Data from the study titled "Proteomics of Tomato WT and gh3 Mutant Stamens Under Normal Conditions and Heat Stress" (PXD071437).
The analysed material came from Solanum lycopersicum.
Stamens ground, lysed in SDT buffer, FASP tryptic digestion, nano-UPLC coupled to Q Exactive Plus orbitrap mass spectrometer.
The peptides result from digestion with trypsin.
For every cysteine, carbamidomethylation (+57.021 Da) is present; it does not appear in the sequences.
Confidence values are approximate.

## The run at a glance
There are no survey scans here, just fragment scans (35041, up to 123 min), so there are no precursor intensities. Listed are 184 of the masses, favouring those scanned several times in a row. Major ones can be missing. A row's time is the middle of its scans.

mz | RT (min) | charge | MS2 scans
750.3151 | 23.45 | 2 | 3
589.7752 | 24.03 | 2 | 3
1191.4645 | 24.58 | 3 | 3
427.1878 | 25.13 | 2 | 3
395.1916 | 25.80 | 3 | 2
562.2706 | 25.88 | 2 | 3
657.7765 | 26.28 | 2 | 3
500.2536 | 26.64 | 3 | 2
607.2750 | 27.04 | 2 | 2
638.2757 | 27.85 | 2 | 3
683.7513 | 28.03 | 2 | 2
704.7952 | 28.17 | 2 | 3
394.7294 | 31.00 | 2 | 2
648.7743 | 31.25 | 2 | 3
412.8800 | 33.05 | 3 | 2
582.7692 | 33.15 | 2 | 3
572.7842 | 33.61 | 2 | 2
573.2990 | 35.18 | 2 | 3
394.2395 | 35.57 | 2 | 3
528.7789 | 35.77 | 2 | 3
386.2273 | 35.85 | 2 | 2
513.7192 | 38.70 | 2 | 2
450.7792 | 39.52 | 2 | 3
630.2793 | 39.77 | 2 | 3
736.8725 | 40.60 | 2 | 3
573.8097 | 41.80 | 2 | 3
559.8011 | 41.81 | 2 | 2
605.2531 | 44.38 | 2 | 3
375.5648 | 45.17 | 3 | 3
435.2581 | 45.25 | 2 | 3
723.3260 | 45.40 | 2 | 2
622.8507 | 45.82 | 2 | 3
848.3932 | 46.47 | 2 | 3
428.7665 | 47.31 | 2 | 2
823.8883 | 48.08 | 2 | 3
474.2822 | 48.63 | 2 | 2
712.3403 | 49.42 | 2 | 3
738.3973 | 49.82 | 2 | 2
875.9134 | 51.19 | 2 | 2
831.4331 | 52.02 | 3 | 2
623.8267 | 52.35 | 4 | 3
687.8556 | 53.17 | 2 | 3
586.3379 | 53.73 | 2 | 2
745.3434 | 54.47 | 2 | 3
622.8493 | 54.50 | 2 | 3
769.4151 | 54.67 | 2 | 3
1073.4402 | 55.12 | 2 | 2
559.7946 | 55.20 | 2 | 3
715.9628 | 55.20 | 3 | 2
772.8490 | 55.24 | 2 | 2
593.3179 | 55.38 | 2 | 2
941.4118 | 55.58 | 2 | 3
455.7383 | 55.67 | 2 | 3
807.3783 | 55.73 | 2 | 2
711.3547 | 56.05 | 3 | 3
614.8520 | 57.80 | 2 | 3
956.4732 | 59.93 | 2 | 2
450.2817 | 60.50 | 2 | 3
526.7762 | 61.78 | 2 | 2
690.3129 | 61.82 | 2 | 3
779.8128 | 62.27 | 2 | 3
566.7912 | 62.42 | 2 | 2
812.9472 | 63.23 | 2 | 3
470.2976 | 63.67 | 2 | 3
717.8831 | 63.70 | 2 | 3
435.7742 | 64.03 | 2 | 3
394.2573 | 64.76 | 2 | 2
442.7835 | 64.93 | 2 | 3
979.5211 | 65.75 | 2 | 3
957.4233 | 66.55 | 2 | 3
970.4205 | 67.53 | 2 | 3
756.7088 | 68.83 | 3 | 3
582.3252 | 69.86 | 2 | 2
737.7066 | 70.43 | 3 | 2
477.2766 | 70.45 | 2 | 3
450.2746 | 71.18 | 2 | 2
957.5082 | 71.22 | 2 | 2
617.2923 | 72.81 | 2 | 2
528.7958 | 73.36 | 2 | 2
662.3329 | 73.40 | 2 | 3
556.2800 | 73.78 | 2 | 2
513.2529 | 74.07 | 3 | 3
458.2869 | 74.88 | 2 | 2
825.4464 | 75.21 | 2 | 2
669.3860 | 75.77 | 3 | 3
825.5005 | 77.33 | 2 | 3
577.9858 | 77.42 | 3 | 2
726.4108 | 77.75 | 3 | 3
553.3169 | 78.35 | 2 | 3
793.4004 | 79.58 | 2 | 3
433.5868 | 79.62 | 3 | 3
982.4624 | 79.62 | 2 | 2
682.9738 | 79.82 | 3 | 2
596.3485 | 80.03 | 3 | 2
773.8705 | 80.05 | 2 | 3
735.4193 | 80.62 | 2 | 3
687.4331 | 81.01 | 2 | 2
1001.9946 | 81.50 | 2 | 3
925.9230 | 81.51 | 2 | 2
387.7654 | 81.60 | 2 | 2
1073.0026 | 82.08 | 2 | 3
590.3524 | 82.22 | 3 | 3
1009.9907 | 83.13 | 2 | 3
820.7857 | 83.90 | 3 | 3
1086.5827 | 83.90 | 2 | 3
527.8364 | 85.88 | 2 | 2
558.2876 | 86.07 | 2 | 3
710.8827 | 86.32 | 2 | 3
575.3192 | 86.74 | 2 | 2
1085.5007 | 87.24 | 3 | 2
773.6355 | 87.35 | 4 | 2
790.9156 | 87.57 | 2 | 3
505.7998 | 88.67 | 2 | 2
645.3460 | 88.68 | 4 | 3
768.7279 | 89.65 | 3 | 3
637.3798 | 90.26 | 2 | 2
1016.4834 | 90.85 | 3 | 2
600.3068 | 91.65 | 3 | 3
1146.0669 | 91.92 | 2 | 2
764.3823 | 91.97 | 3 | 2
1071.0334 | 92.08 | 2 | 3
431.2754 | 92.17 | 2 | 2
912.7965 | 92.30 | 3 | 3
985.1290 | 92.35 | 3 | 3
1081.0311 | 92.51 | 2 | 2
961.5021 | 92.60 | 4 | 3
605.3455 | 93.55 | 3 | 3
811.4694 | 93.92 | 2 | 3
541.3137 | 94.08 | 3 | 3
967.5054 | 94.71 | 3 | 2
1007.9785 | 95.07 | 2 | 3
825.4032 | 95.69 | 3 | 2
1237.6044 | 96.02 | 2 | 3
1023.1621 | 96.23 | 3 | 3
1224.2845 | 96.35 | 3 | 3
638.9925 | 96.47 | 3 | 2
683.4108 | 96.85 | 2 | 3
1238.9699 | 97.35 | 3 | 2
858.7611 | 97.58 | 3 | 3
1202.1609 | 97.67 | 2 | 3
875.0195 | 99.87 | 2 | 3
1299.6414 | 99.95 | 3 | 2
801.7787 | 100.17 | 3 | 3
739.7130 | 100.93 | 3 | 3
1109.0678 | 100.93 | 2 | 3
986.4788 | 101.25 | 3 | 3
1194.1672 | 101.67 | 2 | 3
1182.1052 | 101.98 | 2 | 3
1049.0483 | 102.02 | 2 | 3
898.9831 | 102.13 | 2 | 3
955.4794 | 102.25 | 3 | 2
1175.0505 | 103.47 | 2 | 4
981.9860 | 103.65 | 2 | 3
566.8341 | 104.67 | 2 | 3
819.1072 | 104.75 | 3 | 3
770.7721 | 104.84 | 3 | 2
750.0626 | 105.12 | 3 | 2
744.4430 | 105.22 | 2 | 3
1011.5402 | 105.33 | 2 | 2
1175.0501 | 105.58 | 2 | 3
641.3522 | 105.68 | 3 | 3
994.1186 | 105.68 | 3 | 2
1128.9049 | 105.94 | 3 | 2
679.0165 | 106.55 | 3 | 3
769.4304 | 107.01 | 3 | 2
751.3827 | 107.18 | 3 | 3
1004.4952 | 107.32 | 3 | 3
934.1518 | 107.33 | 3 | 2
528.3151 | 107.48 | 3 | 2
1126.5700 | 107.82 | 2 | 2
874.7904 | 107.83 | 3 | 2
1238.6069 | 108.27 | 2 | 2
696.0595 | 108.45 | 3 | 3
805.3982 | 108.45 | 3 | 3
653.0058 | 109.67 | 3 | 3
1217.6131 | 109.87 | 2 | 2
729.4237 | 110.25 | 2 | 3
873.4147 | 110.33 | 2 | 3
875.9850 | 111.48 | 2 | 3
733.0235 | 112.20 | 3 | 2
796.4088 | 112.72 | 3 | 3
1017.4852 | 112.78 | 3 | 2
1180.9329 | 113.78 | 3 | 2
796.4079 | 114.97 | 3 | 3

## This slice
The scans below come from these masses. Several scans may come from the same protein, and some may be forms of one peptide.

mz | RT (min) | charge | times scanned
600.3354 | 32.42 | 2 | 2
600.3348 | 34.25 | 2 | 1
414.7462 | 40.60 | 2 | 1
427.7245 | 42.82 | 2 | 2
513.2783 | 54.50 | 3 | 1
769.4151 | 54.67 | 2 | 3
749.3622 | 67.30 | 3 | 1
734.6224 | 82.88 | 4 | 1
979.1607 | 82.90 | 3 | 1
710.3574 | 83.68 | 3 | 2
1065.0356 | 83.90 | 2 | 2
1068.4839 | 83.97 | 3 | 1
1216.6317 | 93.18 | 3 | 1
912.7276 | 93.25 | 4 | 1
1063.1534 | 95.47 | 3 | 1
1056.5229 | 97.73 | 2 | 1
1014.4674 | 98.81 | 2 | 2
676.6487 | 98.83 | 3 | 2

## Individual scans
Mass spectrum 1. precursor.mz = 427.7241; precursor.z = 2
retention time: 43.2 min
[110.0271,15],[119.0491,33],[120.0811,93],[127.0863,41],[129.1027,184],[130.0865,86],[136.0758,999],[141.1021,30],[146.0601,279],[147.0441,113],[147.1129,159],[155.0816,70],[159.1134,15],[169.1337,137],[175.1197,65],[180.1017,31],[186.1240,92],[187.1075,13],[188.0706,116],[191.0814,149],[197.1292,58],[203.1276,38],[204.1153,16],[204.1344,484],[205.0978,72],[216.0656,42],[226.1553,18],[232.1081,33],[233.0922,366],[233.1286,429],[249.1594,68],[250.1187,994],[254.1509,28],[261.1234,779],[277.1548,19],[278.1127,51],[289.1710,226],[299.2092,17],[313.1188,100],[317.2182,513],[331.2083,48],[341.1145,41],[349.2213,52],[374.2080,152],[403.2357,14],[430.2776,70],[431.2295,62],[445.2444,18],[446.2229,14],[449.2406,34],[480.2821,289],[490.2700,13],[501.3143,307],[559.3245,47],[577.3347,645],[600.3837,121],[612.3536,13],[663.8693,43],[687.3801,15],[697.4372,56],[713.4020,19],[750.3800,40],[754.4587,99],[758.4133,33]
Top candidate: NYPYIGK
Chance of being right: 99%
Source protein: Cysteine protease (LOC101257785, A0A3Q7HEI9)
Assignments:
mz,ion
129.1027,y1-H2O
130.0865,y1-NH3
136.0758,imm Y
147.1129,y1
186.1240,y2-H2O
187.1075,y2-NH3
204.1344,y2
233.1286,internal YP-CO
249.1594,internal YI-CO
250.1187,a2
261.1234,internal YP
277.1548,internal YI
278.1127,b2
289.1710,y5 2+
299.2092,y3-H2O
317.2182,y3
374.2080,internal PYI
431.2295,internal PYIG
480.2821,y4
577.3347,y5

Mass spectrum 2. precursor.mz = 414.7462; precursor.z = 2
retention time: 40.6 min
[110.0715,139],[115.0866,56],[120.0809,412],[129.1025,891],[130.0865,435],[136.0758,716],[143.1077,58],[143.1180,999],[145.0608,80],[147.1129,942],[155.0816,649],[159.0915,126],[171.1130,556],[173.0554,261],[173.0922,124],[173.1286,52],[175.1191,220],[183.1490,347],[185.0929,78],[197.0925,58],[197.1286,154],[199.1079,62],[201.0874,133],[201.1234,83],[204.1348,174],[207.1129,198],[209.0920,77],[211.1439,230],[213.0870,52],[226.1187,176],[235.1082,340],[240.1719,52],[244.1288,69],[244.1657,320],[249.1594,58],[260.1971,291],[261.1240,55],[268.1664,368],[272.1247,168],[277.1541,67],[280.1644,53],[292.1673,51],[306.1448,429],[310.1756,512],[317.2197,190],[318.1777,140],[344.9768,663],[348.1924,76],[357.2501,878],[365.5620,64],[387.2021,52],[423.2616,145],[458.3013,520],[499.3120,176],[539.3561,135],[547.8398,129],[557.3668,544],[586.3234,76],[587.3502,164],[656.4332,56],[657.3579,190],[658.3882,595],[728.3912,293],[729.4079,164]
Top candidate: DGVVTPIK
Chance of being right: 99%
Source protein: Cysteine protease (LOC101257785, A0A3Q7HEI9)
Assignments:
mz,ion
129.1025,y1-H2O
130.0865,y1-NH3
145.0608,a2
147.1129,y1
173.0554,b2
244.1288,a3
260.1971,y2
272.1247,b3
357.2501,y3
458.3013,y4
539.3561,y5-H2O
557.3668,y5
656.4332,y6

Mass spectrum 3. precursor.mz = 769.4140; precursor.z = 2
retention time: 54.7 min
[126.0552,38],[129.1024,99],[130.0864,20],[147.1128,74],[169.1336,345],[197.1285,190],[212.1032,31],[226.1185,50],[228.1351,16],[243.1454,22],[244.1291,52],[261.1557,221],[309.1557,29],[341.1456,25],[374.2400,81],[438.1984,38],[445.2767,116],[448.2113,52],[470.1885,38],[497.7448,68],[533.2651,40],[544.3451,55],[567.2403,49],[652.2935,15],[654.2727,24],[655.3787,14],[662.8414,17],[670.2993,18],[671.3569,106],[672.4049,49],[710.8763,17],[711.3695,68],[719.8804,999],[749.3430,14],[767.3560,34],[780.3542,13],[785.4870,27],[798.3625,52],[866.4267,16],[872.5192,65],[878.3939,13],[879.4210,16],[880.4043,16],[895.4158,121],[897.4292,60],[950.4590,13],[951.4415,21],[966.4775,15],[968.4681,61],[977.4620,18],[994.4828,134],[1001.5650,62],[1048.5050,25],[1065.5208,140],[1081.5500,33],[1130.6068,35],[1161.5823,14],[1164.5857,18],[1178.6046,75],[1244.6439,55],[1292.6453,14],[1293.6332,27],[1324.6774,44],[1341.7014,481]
Top candidate: VPPNEESLQVAINK
Chance of being right: 99%
Source protein: Cysteine protease (LOC101257785, A0A3Q7HEI9)
Assignments:
mz,ion
129.1024,y1-H2O
130.0864,y1-NH3
147.1128,y1
169.1336,a2
197.1285,b2
212.1032,internal PN
228.1351,internal QV
243.1454,y2-H2O
244.1291,y2-NH3
261.1557,y2
309.1557,internal PPN
341.1456,internal PNE
374.2400,y3
438.1984,internal PPNE
445.2767,y4
470.1885,internal PNEE
544.3451,y5
567.2403,internal PPNEE
654.2727,internal PPNEES
655.3787,y6-NH3
662.8414,y12-NH3 2+
670.2993,internal PNEESL
671.3569,y12 2+
672.4049,y6
710.8763,y13-H2O 2+
711.3695,y13-NH3 2+
719.8804,y13 2+
785.4870,y7
866.4267,b8
872.5192,y8
977.4620,b9-NH3
994.4828,b9
1001.5650,y9
1130.6068,y10
1164.5857,b11
1244.6439,y11
1324.6774,y12-NH3
1341.7014,y12

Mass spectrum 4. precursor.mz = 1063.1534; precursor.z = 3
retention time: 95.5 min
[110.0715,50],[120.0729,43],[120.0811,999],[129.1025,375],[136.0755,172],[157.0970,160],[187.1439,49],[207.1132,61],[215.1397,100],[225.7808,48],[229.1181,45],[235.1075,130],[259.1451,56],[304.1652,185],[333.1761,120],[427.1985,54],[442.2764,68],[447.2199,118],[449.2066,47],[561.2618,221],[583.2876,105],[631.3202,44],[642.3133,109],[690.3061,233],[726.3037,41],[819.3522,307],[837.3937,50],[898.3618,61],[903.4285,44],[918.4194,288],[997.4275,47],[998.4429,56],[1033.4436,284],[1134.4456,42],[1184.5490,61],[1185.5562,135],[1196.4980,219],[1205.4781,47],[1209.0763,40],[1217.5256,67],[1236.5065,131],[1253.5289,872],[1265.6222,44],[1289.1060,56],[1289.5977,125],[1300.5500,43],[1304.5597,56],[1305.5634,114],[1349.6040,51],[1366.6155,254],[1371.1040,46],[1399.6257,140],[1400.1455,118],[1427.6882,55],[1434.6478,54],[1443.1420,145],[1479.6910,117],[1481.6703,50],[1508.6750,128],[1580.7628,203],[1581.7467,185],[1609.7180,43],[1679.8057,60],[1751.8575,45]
Top candidate: GVFSGYCGNMLNHAVTLIGYDVEENNGEK
Chance of being right: 99%
Source protein: Cysteine protease (LOC101257785, A0A3Q7HEI9)
Assignments:
mz,ion
110.0715,imm H
120.0811,imm F
129.1025,a2
136.0755,imm Y
157.0970,b2
187.1439,internal TL-CO
207.1132,internal FS-CO
215.1397,internal TL
229.1181,internal VE
235.1075,internal FS
304.1652,b3
333.1761,y3
447.2199,y4
449.2066,internal IGYD
561.2618,y5
690.3061,y6
819.3522,y7
918.4194,y8
1033.4436,y9
1196.4980,y10
1209.0763,y22 2+
1236.5065,y11-NH3
1253.5289,y11
1289.1060,y23 2+
1289.5977,y23 2+ isotope
1300.5500,b12
1349.6040,y12-NH3
1366.6155,y12
1371.1040,b25 2+
1479.6910,y13
1580.7628,y14
1679.8057,y15

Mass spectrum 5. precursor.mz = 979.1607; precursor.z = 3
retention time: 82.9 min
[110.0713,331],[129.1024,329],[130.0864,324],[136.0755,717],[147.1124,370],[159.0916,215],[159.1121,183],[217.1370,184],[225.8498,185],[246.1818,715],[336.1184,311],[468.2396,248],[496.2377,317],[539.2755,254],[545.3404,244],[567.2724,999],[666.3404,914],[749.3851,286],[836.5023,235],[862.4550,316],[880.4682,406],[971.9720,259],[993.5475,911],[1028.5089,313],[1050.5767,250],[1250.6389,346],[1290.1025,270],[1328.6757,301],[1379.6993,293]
Top candidate: MLNHAVTLIGYDVEENNGEKYWIVK
Chance of being right: 99%
Source protein: Cysteine protease (LOC101257785, A0A3Q7HEI9)
Assignments:
mz,ion
110.0713,imm H
129.1024,y1-H2O
130.0864,y1-NH3
136.0755,imm Y
147.1124,y1
159.0916,imm W
217.1370,a2
246.1818,y2
336.1184,internal GYD
468.2396,a4
496.2377,b4
539.2755,a5
545.3404,y4
567.2724,b5
666.3404,b6
749.3851,b7-H2O
836.5023,y6
862.4550,b8-H2O
880.4682,b8
971.9720,y16 2+
993.5475,b9
1028.5089,y17 2+
1050.5767,b10
1250.6389,y10
1328.6757,b12
1379.6993,y11

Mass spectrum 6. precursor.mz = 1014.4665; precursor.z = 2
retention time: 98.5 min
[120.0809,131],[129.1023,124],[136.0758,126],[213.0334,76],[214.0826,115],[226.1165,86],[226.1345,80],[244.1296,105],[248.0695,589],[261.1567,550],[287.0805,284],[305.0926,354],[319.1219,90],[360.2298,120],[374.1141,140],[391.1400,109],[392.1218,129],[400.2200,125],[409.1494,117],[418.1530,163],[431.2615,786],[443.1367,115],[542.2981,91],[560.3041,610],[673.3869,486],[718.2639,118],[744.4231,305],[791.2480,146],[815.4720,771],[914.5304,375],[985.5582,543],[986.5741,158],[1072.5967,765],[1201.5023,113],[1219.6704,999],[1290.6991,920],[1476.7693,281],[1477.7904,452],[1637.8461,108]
Top candidate: SCGSCWAFSAVAAIEGINK
Chance of being right: 99%
Source protein: Cysteine protease (LOC101257785, A0A3Q7HEI9)
Assignments:
mz,ion
120.0809,imm F
129.1023,y1-H2O
244.1296,y2-NH3
248.0695,b2
261.1567,y2
287.0805,b3-H2O
305.0926,b3
374.1141,b4-H2O
392.1218,b4
418.1530,internal CWA
431.2615,y4
542.2981,y5-H2O
560.3041,y5
673.3869,y6
744.4231,y7
791.2480,b7-H2O
815.4720,y8
914.5304,y9
985.5582,y10
1072.5967,y11
1219.6704,y12
1290.6991,y13
1476.7693,y14

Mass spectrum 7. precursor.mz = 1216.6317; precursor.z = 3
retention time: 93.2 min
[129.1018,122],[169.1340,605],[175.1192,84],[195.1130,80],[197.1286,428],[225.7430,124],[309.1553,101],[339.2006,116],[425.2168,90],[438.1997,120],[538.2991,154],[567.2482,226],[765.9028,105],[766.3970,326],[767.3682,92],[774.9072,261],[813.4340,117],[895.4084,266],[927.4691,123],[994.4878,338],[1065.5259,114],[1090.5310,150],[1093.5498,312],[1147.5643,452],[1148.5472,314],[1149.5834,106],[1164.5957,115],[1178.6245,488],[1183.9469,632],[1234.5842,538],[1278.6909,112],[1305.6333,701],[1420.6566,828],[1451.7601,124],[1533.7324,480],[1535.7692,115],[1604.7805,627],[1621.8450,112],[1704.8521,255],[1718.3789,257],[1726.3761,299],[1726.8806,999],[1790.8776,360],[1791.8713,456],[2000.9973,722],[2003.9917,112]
Compared with scan 3, this peptide measures about 2110.06 Da heavier. The peaks in common include that scan's b2, b9 and b11. Moved by the same mass, divided by the ion's charge: scan 3's y12 2+ to 1726.3761 (y31 2+ here).
Top candidate: VPPNEESLQVAINKQPISVAIDASGYNFQLYSR
Chance of being right: 99%
Source protein: Cysteine protease (LOC101257785, A0A3Q7HEI9)
Assignments:
mz,ion
169.1340,a2
175.1192,y1
195.1130,internal PP
197.1286,b2
309.1553,internal PPN
339.2006,internal QPI
425.2168,y3
438.1997,internal PPNE
538.2991,y4
767.3682,y13 2+
813.4340,y6
927.4691,y7
994.4878,b9
1090.5310,y8
1093.5498,b10
1147.5643,y9
1164.5957,b11
1234.5842,y10
1305.6333,y11
1420.6566,y12
1533.7324,y13
1604.7805,y14
1726.3761,y31 2+
1726.8806,y31 2+ isotope
1790.8776,y16
1791.8713,y16 isotope
2000.9973,y18

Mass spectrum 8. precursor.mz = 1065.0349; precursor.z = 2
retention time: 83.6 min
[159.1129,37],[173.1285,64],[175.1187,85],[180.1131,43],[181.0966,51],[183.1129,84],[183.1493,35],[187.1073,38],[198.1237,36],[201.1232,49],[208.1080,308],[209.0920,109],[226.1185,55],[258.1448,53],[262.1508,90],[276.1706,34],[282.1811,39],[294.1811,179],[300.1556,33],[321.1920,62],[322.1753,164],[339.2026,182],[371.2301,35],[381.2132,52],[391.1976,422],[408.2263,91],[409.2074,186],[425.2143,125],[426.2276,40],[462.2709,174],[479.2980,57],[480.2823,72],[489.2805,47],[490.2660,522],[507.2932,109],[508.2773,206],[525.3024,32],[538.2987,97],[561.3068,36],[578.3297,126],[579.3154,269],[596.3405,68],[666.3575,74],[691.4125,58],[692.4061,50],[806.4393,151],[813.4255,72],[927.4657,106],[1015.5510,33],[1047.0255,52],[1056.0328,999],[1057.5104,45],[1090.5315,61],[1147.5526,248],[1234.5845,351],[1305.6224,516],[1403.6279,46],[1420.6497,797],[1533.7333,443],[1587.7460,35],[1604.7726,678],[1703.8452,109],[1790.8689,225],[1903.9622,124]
Compared with scan 7, the neutral mass is about 1518.82 Da lighter. Shared peaks include that scan's y8, y9, y10, y11, y12, y13, y14 and y16.
Top candidate: QPISVAIDASGYNFQLYSR
Chance of being right: 99%
Source protein: Cysteine protease (LOC101257785, A0A3Q7HEI9)
Assignments:
mz,ion
159.1129,internal SV-CO
173.1285,internal IS-CO
175.1187,y1
183.1129,internal IS-H2O
187.1073,internal SV
198.1237,a2
201.1232,internal IS
208.1080,b2-H2O
209.0920,b2-NH3
226.1185,b2
258.1448,internal SVA
262.1508,y2
300.1556,internal AID
321.1920,b3-H2O
322.1753,b3-NH3
339.2026,b3
371.2301,internal ISVA
408.2263,b4-H2O
409.2074,b4-NH3
425.2143,y3
507.2932,b5-H2O
508.2773,b5-NH3
525.3024,b5
538.2987,y4
578.3297,b6-H2O
579.3154,b6-NH3
596.3405,b6
666.3575,y5
691.4125,b7-H2O
806.4393,b8-H2O
813.4255,y6
927.4657,y7
1056.0328,prec-H2O 2+
1090.5315,y8
1147.5526,y9
1234.5845,y10
1305.6224,y11
1403.6279,y12-NH3
1420.6497,y12
1533.7333,y13
1587.7460,y14-NH3
1604.7726,y14
1703.8452,y15
1790.8689,y16
1903.9622,y17

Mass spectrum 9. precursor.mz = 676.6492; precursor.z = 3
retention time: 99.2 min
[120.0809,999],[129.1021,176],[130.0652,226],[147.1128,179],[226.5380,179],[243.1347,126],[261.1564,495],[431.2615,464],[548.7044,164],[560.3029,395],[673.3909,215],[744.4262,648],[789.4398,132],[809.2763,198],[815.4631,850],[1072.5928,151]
The same neutral mass as scan 6, in a different charge state. Recurring here: that scan's y2, y4, y5, y6, y7, y8 and y11.
Top candidate: SCGSCWAFSAVAAIEGINK
Chance of being right: 99%
Source protein: Cysteine protease (LOC101257785, A0A3Q7HEI9)
Assignments:
mz,ion
120.0809,imm F
129.1021,y1-H2O
147.1128,y1
243.1347,internal IE
261.1564,y2
431.2615,y4
560.3029,y5
673.3909,y6
744.4262,y7
809.2763,b7
815.4631,y8
1072.5928,y11

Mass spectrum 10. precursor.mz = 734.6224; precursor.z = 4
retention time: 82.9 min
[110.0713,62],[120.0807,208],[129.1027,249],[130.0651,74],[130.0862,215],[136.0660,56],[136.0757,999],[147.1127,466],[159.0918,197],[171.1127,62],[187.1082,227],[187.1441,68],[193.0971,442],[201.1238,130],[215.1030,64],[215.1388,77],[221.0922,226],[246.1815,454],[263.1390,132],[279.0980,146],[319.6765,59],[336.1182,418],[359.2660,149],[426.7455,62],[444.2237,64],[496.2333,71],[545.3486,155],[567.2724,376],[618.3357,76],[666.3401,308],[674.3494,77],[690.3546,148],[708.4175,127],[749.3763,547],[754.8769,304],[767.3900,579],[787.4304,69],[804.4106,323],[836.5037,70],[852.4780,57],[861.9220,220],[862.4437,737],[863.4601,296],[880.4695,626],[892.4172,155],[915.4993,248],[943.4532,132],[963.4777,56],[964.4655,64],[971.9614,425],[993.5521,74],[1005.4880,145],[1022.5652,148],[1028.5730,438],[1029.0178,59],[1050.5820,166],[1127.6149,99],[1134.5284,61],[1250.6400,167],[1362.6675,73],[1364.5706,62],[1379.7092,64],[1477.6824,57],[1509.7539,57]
Same neutral mass as scan 5, at another charge and at about the same time. Recurring here: that scan's b10, y1, y2, y4, y6, y10, y11 and y16 2+.
Top candidate: MLNHAVTLIGYDVEENNGEKYWIVK
Chance of being right: 99%
Source protein: Cysteine protease (LOC101257785, A0A3Q7HEI9)
Assignments:
mz,ion
110.0713,imm H
129.1027,y1-H2O
130.0862,y1-NH3
136.0757,imm Y
147.1127,y1
159.0918,imm W
171.1127,internal AV
187.1082,internal DV-CO
187.1441,internal TL-CO
193.0971,internal GY-CO
201.1238,internal VT
215.1030,internal DV
215.1388,internal TL
221.0922,internal GY
246.1815,y2
279.0980,internal YD
336.1182,internal GYD
359.2660,y3
496.2333,b4
545.3486,y4
567.2724,b5
666.3401,b6
690.3546,y11 2+
708.4175,y5
749.3763,b7-H2O
754.8769,y12 2+
767.3900,b7
804.4106,y13 2+
836.5037,y6
852.4780,a8
861.9220,y14 2+
863.4601,b8-NH3
880.4695,b8
943.4532,y15 2+
971.9614,y16 2+
993.5521,b9
1022.5652,y8
1050.5820,b10
1250.6400,y10
1362.6675,y11-NH3
1379.7092,y11

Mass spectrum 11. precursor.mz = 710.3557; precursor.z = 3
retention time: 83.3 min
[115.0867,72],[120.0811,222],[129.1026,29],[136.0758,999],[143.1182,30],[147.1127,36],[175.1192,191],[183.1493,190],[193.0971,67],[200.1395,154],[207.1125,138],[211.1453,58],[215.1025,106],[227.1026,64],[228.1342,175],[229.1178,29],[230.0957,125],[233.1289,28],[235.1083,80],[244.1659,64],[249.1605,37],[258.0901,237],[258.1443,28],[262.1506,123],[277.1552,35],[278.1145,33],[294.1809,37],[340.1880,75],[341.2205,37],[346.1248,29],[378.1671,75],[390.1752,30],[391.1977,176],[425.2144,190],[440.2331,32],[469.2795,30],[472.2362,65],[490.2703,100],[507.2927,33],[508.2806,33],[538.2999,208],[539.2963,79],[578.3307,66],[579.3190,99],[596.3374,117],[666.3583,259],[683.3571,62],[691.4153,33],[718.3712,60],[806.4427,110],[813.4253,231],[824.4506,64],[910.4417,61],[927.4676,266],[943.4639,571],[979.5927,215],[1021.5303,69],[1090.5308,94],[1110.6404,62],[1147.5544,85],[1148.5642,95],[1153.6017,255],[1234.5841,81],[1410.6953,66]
Same neutral mass as scan 8, in a different charge state and at about the same time. Shared peaks include that scan's y3, y4, y5, y6, y7, y8, y9 and y10.
Top candidate: QPISVAIDASGYNFQLYSR
Chance of being right: 90%
Source protein: Cysteine protease (LOC101257785, A0A3Q7HEI9)
Assignments:
mz,ion
120.0811,imm F
136.0758,imm Y
175.1192,y1
183.1493,internal PI-CO
211.1453,internal PI
229.1178,internal ID
249.1605,internal LY-CO
258.1443,internal SVA
262.1506,y2
277.1552,internal LY
278.1145,internal YN
390.1752,internal NFQ
425.2144,y3
507.2927,b5-H2O
508.2806,b5-NH3
538.2999,y4
578.3307,b6-H2O
579.3190,b6-NH3
596.3374,b6
666.3583,y5
691.4153,b7-H2O
806.4427,b8-H2O
813.4253,y6
824.4506,b8
910.4417,y7-NH3
927.4676,y7
1021.5303,b11-H2O
1090.5308,y8
1147.5544,y9
1148.5642,y9 isotope
1234.5841,y10

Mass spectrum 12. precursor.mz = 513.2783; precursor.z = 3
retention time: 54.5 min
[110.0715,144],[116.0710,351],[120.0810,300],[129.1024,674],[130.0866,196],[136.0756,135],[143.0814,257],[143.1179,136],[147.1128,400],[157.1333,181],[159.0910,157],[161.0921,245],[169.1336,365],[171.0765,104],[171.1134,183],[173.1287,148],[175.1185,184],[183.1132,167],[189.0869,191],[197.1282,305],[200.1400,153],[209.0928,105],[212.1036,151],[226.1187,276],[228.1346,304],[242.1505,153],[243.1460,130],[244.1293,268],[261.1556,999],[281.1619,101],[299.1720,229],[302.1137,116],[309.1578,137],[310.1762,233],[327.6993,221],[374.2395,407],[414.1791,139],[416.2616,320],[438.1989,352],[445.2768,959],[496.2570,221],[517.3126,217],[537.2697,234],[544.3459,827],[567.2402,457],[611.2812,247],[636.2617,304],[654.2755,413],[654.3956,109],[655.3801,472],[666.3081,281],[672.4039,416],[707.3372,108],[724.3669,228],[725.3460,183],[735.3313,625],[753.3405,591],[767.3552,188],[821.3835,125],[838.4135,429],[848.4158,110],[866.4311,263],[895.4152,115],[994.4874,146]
Same neutral mass as scan 3, at another charge and at about the same time. Recurring here: that scan's b8, b9, y1, y2, y3, y4, y5 and y6.
Top candidate: VPPNEESLQVAINK
Chance of being right: 95%
Source protein: Cysteine protease (LOC101257785, A0A3Q7HEI9)
Assignments:
mz,ion
129.1024,y1-H2O
130.0866,y1-NH3
143.1179,internal VA-CO
147.1128,y1
169.1336,a2
171.1134,internal VA
197.1282,b2
200.1400,internal QV-CO
212.1036,internal PN
228.1346,internal QV
242.1505,internal LQ
243.1460,y2-H2O
244.1293,y2-NH3
261.1556,y2
299.1720,internal QVA
309.1578,internal PPN
374.2395,y3
438.1989,internal PPNE
445.2768,y4
537.2697,b5
544.3459,y5
567.2402,internal PPNEE
654.2755,internal PPNEES
655.3801,y6-NH3
666.3081,b6
672.4039,y6
725.3460,a7
735.3313,b7-H2O
753.3405,b7
848.4158,b8-H2O
866.4311,b8
994.4874,b9

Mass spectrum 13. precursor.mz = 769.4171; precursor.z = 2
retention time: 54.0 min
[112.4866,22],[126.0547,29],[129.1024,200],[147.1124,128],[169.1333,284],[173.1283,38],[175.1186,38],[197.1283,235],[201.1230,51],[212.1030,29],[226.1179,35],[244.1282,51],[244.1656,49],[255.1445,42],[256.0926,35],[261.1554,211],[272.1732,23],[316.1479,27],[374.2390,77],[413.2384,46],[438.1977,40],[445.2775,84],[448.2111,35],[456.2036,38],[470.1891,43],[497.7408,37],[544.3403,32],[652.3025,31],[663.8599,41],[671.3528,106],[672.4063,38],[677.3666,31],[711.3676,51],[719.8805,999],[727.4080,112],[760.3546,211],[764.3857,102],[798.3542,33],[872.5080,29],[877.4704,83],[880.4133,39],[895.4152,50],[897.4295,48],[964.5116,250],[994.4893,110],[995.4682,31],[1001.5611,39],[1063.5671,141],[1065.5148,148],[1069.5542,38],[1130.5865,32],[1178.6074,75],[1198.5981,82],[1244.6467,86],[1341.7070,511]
The same precursor as scan 3. Shared peaks include that scan's y4, y5, y6, y9, y11, y12, y12 2+ and y13 2+.
Top candidate: VPPNEESLQVAINK
Chance of being right: 99%
Source protein: Cysteine protease (LOC101257785, A0A3Q7HEI9)
Assignments:
mz,ion
129.1024,y1-H2O
147.1124,y1
169.1333,a2
173.1283,internal SL-CO
197.1283,b2
201.1230,internal SL
212.1030,internal PN
244.1282,y2-NH3
261.1554,y2
374.2390,y3
438.1977,internal PPNE
445.2775,y4
470.1891,internal PNEE
544.3403,y5
671.3528,y12 2+
672.4063,y6
711.3676,y13-NH3 2+
719.8805,y13 2+
994.4893,b9
1001.5611,y9
1244.6467,y11
1341.7070,y12

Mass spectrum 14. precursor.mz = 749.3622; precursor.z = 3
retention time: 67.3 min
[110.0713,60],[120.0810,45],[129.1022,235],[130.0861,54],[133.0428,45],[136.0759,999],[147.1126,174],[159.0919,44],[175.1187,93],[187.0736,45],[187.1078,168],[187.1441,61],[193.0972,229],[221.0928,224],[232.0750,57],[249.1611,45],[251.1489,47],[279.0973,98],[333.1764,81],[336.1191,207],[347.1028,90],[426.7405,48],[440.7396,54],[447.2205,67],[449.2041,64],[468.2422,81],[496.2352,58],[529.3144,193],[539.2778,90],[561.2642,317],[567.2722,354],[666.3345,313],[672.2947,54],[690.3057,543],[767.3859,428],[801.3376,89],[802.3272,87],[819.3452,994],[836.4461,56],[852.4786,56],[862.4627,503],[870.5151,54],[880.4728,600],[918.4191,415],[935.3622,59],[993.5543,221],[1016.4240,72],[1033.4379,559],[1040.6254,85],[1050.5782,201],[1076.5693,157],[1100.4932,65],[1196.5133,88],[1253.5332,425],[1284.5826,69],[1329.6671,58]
Against scan 5, the neutral mass is about 689.40 Da lighter. Shared peaks include scan 5's b4, b5, b6, b8, b9, b10 and y1. Moved by the same mass: scan 5's y11 to 690.3057 (y6 here).
Top candidate: MLNHAVTLIGYDVEENNGEK
Chance of being right: 99%
Source protein: Cysteine protease (LOC101257785, A0A3Q7HEI9)
Assignments:
mz,ion
110.0713,imm H
129.1022,y1-H2O
130.0861,y1-NH3
136.0759,imm Y
147.1126,y1
187.0736,internal GE
193.0972,internal GY-CO
221.0928,internal GY
279.0973,internal YD
333.1764,y3
336.1191,internal GYD
440.7396,b8 2+
447.2205,y4
449.2041,internal IGYD
468.2422,a4
496.2352,b4
539.2778,a5
561.2642,y5
567.2722,b5
666.3345,b6
672.2947,y6-H2O
690.3057,y6
767.3859,b7
801.3376,y7-H2O
802.3272,y7-NH3
819.3452,y7
852.4786,a8
862.4627,b8-H2O
880.4728,b8
918.4191,y8
993.5543,b9
1016.4240,y9-NH3
1033.4379,y9
1050.5782,b10
1196.5133,y10
1253.5332,y11

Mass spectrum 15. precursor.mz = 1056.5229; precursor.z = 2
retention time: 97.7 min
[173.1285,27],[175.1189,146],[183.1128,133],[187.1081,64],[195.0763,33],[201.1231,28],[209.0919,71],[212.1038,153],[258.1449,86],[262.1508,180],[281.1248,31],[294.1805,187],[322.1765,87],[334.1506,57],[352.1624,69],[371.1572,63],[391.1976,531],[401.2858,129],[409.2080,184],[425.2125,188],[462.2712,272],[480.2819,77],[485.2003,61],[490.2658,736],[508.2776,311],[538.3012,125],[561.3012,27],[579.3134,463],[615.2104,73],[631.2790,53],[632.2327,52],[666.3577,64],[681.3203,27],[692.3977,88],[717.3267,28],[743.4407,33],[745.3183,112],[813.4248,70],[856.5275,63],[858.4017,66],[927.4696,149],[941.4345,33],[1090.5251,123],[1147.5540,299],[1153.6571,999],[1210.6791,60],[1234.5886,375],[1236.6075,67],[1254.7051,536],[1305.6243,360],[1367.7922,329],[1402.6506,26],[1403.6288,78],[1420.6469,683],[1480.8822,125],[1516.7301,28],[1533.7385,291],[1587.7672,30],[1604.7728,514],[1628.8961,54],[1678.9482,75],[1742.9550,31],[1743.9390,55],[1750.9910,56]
Relative to scan 11, this peptide measures about 17.01 Da lighter. Shared peaks include that scan's y3, y4, y5, y6, y7, y8, y9 and y10. Moved by the same mass: that scan's b6 to 579.3134.
Top candidate: [-17.0265]-QPISVAIDASGYNFQLYSR
Chance of being right: 99%
Source protein: Cysteine protease (LOC101257785, A0A3Q7HEI9)
Assignments:
mz,ion
173.1285,internal IS-CO
175.1189,y1
183.1128,internal IS-H2O
187.1081,internal SV
201.1231,internal IS
209.0919,b2
258.1449,internal SVA
262.1508,y2
294.1805,a3
322.1765,b3
391.1976,b4-H2O
409.2080,b4
425.2125,y3
480.2819,a5
490.2658,b5-H2O
508.2776,b5
538.3012,y4
561.3012,b6-H2O
579.3134,b6
666.3577,y5
692.3977,b7
813.4248,y6
927.4696,y7
1090.5251,y8
1147.5540,y9
1234.5886,y10
1305.6243,y11
1402.6506,y12-H2O
1403.6288,y12-NH3
1420.6469,y12
1533.7385,y13
1604.7728,y14
Looks chimeric with: NPSADM[+15.9949]LLTPAELNLDLIR (2+), giving b2 212.1038, y3 401.2858, b5 485.2003, b6 632.2327, y6 743.4407, b7 745.3183, y7 856.5275, b8 858.4017, y10 1153.6571, y11 1254.7051, y12 1367.7922, y13 1480.8822

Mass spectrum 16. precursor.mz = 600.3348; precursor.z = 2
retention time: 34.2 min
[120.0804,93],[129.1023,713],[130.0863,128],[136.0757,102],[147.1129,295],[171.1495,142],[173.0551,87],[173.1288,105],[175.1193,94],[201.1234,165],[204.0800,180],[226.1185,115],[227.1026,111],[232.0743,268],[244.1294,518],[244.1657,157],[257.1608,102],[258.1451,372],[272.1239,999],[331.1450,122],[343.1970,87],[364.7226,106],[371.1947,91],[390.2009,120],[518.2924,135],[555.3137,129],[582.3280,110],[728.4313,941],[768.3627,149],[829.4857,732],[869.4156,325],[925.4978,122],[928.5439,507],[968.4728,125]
Relative to scan 2, this peptide measures about 371.18 Da heavier. Shared peaks include scan 2's b2, b3 and y1. Shifted by that mass: that scan's y3 to 728.4313 (y6 here), y4 to 829.4857 (y7 here), y5 to 928.5439 (y8 here).
Top candidate: DGVVTPIKDQK
Chance of being right: 99%
Source protein: Cysteine protease (LOC101257785, A0A3Q7HEI9)
Assignments:
mz,ion
129.1023,y1-H2O
130.0863,y1-NH3
147.1129,y1
173.0551,b2
173.1288,internal VT-CO
201.1234,internal VT
244.1294,a3
257.1608,y2-H2O
258.1451,y2-NH3
272.1239,b3
343.1970,a4
364.7226,y6 2+
371.1947,b4
390.2009,y3
518.2924,y4
582.3280,internal PIKDQ
728.4313,y6
829.4857,y7
925.4978,b9
928.5439,y8

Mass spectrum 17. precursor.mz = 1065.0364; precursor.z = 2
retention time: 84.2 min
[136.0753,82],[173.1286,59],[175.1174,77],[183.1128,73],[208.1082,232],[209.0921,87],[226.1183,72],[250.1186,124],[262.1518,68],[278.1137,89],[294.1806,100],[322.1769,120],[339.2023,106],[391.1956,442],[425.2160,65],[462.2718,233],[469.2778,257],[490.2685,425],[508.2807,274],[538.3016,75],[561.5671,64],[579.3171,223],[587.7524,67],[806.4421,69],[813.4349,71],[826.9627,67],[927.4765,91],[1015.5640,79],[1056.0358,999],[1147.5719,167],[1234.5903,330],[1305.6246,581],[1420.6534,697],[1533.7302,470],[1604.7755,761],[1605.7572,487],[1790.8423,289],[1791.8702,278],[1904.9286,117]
Same precursor as scan 8. The peaks in common include scan 8's y7, y9, y10, y11, y12, y13, y14 and y16.
Top candidate: QPISVAIDASGYNFQLYSR
Chance of being right: 99%
Source protein: Cysteine protease (LOC101257785, A0A3Q7HEI9)
Assignments:
mz,ion
136.0753,imm Y
175.1174,y1
208.1082,b2-H2O
209.0921,b2-NH3
226.1183,b2
250.1186,internal YN-CO
262.1518,y2
278.1137,internal YN
322.1769,b3-NH3
339.2023,b3
425.2160,y3
508.2807,b5-NH3
538.3016,y4
579.3171,b6-NH3
806.4421,b8-H2O
813.4349,y6
927.4765,y7
1056.0358,prec-H2O 2+
1147.5719,y9
1234.5903,y10
1305.6246,y11
1420.6534,y12
1533.7302,y13
1604.7755,y14
1790.8423,y16

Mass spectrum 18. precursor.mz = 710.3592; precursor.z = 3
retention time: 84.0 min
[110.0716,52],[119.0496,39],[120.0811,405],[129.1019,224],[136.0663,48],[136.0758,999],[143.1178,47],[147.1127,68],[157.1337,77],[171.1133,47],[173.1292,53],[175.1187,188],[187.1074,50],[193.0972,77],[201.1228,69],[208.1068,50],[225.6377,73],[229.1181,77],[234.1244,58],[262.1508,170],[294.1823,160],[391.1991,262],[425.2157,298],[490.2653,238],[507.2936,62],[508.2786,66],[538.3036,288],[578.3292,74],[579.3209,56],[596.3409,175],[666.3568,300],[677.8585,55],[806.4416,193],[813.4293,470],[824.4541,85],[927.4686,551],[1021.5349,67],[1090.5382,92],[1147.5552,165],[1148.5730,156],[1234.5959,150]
The same neutral mass as scan 8, in a different charge state and at about the same time. Recurring here: scan 8's y3, y4, y5, y6, y7, y8, y9 and y10.
Top candidate: QPISVAIDASGYNFQLYSR
Chance of being right: 99%
Source protein: Cysteine protease (LOC101257785, A0A3Q7HEI9)
Assignments:
mz,ion
120.0811,imm F
136.0758,imm Y
143.1178,internal VA-CO
171.1133,internal VA
173.1292,internal IS-CO
175.1187,y1
187.1074,internal SV
201.1228,internal IS
208.1068,b2-H2O
229.1181,internal ID
262.1508,y2
425.2157,y3
507.2936,b5-H2O
508.2786,b5-NH3
538.3036,y4
578.3292,b6-H2O
579.3209,b6-NH3
596.3409,b6
666.3568,y5
806.4416,b8-H2O
813.4293,y6
824.4541,b8
927.4686,y7
1021.5349,b11-H2O
1090.5382,y8
1147.5552,y9
1234.5959,y10

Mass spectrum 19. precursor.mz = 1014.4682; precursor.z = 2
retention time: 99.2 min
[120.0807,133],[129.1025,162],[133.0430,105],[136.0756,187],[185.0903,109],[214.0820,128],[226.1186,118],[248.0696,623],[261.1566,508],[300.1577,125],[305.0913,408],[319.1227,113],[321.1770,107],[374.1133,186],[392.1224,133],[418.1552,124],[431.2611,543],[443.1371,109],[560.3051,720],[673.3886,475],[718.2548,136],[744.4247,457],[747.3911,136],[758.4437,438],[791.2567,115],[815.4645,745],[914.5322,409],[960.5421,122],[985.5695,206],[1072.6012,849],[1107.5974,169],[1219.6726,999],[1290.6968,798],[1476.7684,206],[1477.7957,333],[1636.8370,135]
Same precursor as scan 6. The peaks in common include scan 6's y6, y7, y8, y9, y10, y11, y12 and y13.
Top candidate: SCGSCWAFSAVAAIEGINK
Chance of being right: 99%
Source protein: Cysteine protease (LOC101257785, A0A3Q7HEI9)
Assignments:
mz,ion
120.0807,imm F
129.1025,y1-H2O
133.0430,imm C(cam)
248.0696,b2
261.1566,y2
300.1577,internal IEG
305.0913,b3
374.1133,b4-H2O
392.1224,b4
418.1552,internal CWA
431.2611,y4
560.3051,y5
673.3886,y6
744.4247,y7
791.2567,b7-H2O
815.4645,y8
914.5322,y9
985.5695,y10
1072.6012,y11
1219.6726,y12
1290.6968,y13

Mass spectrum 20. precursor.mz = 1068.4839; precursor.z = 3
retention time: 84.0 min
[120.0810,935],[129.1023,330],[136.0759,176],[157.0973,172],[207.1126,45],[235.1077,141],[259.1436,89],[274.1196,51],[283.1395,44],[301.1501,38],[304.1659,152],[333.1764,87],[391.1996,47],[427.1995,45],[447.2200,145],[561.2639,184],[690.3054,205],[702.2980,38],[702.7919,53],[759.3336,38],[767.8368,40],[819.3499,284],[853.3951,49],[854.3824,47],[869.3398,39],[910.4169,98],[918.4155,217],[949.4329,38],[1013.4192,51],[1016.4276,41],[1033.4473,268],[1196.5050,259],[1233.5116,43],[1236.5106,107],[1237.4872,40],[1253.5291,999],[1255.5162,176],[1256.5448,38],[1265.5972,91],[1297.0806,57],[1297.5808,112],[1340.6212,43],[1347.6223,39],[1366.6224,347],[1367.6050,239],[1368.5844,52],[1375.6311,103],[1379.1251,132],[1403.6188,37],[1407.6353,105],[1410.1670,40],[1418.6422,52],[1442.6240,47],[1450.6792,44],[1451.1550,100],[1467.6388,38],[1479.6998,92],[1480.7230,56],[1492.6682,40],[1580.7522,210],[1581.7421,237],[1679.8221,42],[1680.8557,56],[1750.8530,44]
Against scan 4, the neutral mass is about 15.99 Da heavier. Shared peaks include that scan's y8, y9, y10, y11, y12, y13, y14 and y15. Shifted by that mass, divided by the ion's charge: that scan's b25 2+ to 1379.1251, y23 2+ to 1297.0806.
Top candidate: GVFSGYCGNM[+15.9949]LNHAVTLIGYDVEENNGEK
Chance of being right: 99%
Source protein: Cysteine protease (LOC101257785, A0A3Q7HEI9)
Assignments:
mz,ion
120.0810,imm F
129.1023,a2
136.0759,imm Y
157.0973,b2
207.1126,internal FS-CO
235.1077,internal FS
304.1659,b3
333.1764,y3
391.1996,b4
447.2200,y4
561.2639,y5
690.3054,y6
819.3499,y7
910.4169,b17-H2O 2+
918.4155,y8
1016.4276,y9-NH3
1033.4473,y9
1196.5050,y10
1236.5106,y11-NH3
1253.5291,y11
1297.0806,y23 2+
1297.5808,y23 2+ isotope
1366.6224,y12
1379.1251,b25 2+
1479.6998,y13
1580.7522,y14
1581.7421,y14 isotope
1679.8221,y15
1750.8530,y16

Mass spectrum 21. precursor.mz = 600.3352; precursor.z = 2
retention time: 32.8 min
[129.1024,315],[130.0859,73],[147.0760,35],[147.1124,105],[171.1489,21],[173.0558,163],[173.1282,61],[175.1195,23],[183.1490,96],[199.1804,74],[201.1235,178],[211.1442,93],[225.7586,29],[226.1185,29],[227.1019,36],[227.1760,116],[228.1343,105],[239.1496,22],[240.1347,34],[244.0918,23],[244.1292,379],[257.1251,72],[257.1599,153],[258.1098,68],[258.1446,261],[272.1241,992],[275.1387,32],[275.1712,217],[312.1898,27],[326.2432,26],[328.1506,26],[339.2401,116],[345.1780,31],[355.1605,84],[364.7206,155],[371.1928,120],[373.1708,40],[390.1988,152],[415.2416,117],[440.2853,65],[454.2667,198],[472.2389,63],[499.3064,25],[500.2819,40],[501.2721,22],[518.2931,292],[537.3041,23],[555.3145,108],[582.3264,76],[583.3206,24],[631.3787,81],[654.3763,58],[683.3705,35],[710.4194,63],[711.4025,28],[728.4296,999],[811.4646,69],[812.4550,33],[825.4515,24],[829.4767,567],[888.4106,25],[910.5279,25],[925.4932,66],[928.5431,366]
Same precursor as scan 16. The peaks in common include scan 16's b9, y1, y3, y4, y6, y6 2+, y7 and y8.
Top candidate: DGVVTPIKDQK
Chance of being right: 99%
Source protein: Cysteine protease (LOC101257785, A0A3Q7HEI9)
Assignments:
mz,ion
129.1024,y1-H2O
130.0859,y1-NH3
147.1124,y1
173.0558,b2
173.1282,internal VT-CO
183.1490,internal PI-CO
201.1235,internal VT
211.1442,internal PI
244.0918,internal DQ
244.1292,a3
257.1599,y2-H2O
258.1446,y2-NH3
272.1241,b3
275.1712,y2
312.1898,internal TPI
339.2401,internal PIK
364.7206,y6 2+
371.1928,b4
373.1708,y3-NH3
390.1988,y3
415.2416,y7 2+
440.2853,internal TPIK
454.2667,internal PIKD
472.2389,b5
500.2819,y4-H2O
501.2721,y4-NH3
518.2931,y4
582.3264,internal PIKDQ
631.3787,y5
710.4194,y6-H2O
711.4025,y6-NH3
728.4296,y6
811.4646,y7-H2O
812.4550,y7-NH3
829.4767,y7
910.5279,y8-H2O
925.4932,b9
928.5431,y8

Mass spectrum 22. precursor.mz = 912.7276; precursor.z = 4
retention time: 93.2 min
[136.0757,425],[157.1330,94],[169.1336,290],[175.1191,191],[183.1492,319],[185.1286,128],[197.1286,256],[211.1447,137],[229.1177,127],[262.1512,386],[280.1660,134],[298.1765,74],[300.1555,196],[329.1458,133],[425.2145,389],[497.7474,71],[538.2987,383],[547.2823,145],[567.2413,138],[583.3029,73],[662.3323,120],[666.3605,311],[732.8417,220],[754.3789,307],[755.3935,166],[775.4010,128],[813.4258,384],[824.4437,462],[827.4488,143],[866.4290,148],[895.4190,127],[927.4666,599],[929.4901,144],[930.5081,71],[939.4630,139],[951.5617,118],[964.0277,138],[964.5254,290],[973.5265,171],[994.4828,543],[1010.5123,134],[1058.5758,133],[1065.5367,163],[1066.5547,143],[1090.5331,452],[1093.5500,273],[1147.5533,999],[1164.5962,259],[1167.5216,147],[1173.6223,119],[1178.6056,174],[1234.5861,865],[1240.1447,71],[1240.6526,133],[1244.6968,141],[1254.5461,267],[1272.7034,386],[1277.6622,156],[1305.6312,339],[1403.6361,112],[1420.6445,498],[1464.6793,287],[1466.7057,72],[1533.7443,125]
Same neutral mass as scan 7, at another charge and at about the same time. Shared peaks include that scan's y6, y7, y8, y9, y10, y11, y12 and y13.
Top candidate: VPPNEESLQVAINKQPISVAIDASGYNFQLYSR
Chance of being right: 99%
Source protein: Cysteine protease (LOC101257785, A0A3Q7HEI9)
Assignments:
mz,ion
136.0757,imm Y
157.1330,internal AI-CO
169.1336,a2
175.1191,y1
183.1492,internal PI-CO
185.1286,internal AI
197.1286,b2
211.1447,internal PI
229.1177,internal ID
262.1512,y2
280.1660,internal PIS-H2O
298.1765,internal PIS
300.1555,internal AID
425.2145,y3
538.2987,y4
567.2413,internal PPNEE
666.3605,y5
813.4258,y6
824.4437,b15 2+
866.4290,b8
927.4666,y7
964.0277,b18-H2O 2+
964.5254,b18-NH3 2+
994.4828,b9
1090.5331,y8
1093.5500,b10
1147.5533,y9
1164.5962,b11
1234.5861,y10
1277.6622,b12
1305.6312,y11
1403.6361,y12-NH3
1420.6445,y12
1533.7443,y13

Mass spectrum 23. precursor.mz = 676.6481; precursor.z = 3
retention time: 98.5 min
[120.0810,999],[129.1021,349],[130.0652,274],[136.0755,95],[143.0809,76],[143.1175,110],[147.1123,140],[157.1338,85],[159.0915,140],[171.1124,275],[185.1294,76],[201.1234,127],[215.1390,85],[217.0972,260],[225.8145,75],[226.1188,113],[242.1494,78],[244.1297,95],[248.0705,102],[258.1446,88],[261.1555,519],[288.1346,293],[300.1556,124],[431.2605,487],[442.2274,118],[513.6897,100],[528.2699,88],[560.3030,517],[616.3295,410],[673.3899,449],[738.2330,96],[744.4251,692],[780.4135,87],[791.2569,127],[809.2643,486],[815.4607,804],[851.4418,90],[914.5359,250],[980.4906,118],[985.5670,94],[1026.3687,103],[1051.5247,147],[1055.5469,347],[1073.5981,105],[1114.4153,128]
The same neutral mass as scan 19, in a different charge state. The peaks in common include that scan's y2, y4, y5, y6, y7, y8, y9 and y10.
Top candidate: SCGSCWAFSAVAAIEGINK
Chance of being right: 99%
Source protein: Cysteine protease (LOC101257785, A0A3Q7HEI9)
Assignments:
mz,ion
120.0810,imm F
129.1021,y1-H2O
143.0809,internal AA
143.1175,internal AV-CO
147.1123,y1
157.1338,internal AI-CO
159.0915,imm W
171.1124,internal AV
185.1294,internal AI
242.1494,internal AVA
244.1297,y2-NH3
248.0705,b2
258.1446,internal SAV
261.1555,y2
300.1556,internal IEG
431.2605,y4
560.3030,y5
673.3899,y6
738.2330,b6
744.4251,y7
791.2569,b7-H2O
809.2643,b7
815.4607,y8
914.5359,y9
985.5670,y10
1114.4153,b10

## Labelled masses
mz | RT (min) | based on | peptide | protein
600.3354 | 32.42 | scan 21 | DGVVTPIKDQK | Cysteine protease (A0A3Q7HEI9)
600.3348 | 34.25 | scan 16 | DGVVTPIKDQK | Cysteine protease (A0A3Q7HEI9)
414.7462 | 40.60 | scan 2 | DGVVTPIK | Cysteine protease (A0A3Q7HEI9)
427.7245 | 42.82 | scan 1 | NYPYIGK | Cysteine protease (A0A3Q7HEI9)
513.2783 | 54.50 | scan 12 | VPPNEESLQVAINK | Cysteine protease (A0A3Q7HEI9)
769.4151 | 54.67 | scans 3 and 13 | VPPNEESLQVAINK | Cysteine protease (A0A3Q7HEI9)
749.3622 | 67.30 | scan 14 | MLNHAVTLIGYDVEENNGEK | Cysteine protease (A0A3Q7HEI9)
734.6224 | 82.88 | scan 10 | MLNHAVTLIGYDVEENNGEKYWIVK | Cysteine protease (A0A3Q7HEI9)
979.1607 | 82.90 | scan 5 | MLNHAVTLIGYDVEENNGEKYWIVK | Cysteine protease (A0A3Q7HEI9)
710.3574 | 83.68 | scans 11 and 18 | QPISVAIDASGYNFQLYSR | Cysteine protease (A0A3Q7HEI9)
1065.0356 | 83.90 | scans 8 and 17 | QPISVAIDASGYNFQLYSR | Cysteine protease (A0A3Q7HEI9)
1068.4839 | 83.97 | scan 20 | GVFSGYCGNM[+15.9949]LNHAVTLIGYDVEENNGEK | Cysteine protease (A0A3Q7HEI9)
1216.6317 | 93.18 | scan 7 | VPPNEESLQVAINKQPISVAIDASGYNFQLYSR | Cysteine protease (A0A3Q7HEI9)
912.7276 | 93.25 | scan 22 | VPPNEESLQVAINKQPISVAIDASGYNFQLYSR | Cysteine protease (A0A3Q7HEI9)
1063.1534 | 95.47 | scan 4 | GVFSGYCGNMLNHAVTLIGYDVEENNGEK | Cysteine protease (A0A3Q7HEI9)
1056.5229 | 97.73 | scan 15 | [-17.0265]-QPISVAIDASGYNFQLYSR | Cysteine protease (A0A3Q7HEI9)
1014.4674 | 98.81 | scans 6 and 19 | SCGSCWAFSAVAAIEGINK | Cysteine protease (A0A3Q7HEI9)
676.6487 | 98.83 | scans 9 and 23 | SCGSCWAFSAVAAIEGINK | Cysteine protease (A0A3Q7HEI9)

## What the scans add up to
- Scans 1, 2, 3, 4, 5, 6, 7, 8, 9, 10, 11, 12, 13, 14, 15, 16, 17, 18, 19, 20, 21, 22 and 23: 10 peptides of Cysteine protease (LOC101257785, A0A3Q7HEI9). These scans cover residues 129-158, 207-213 and 235-301 of its 342 residues.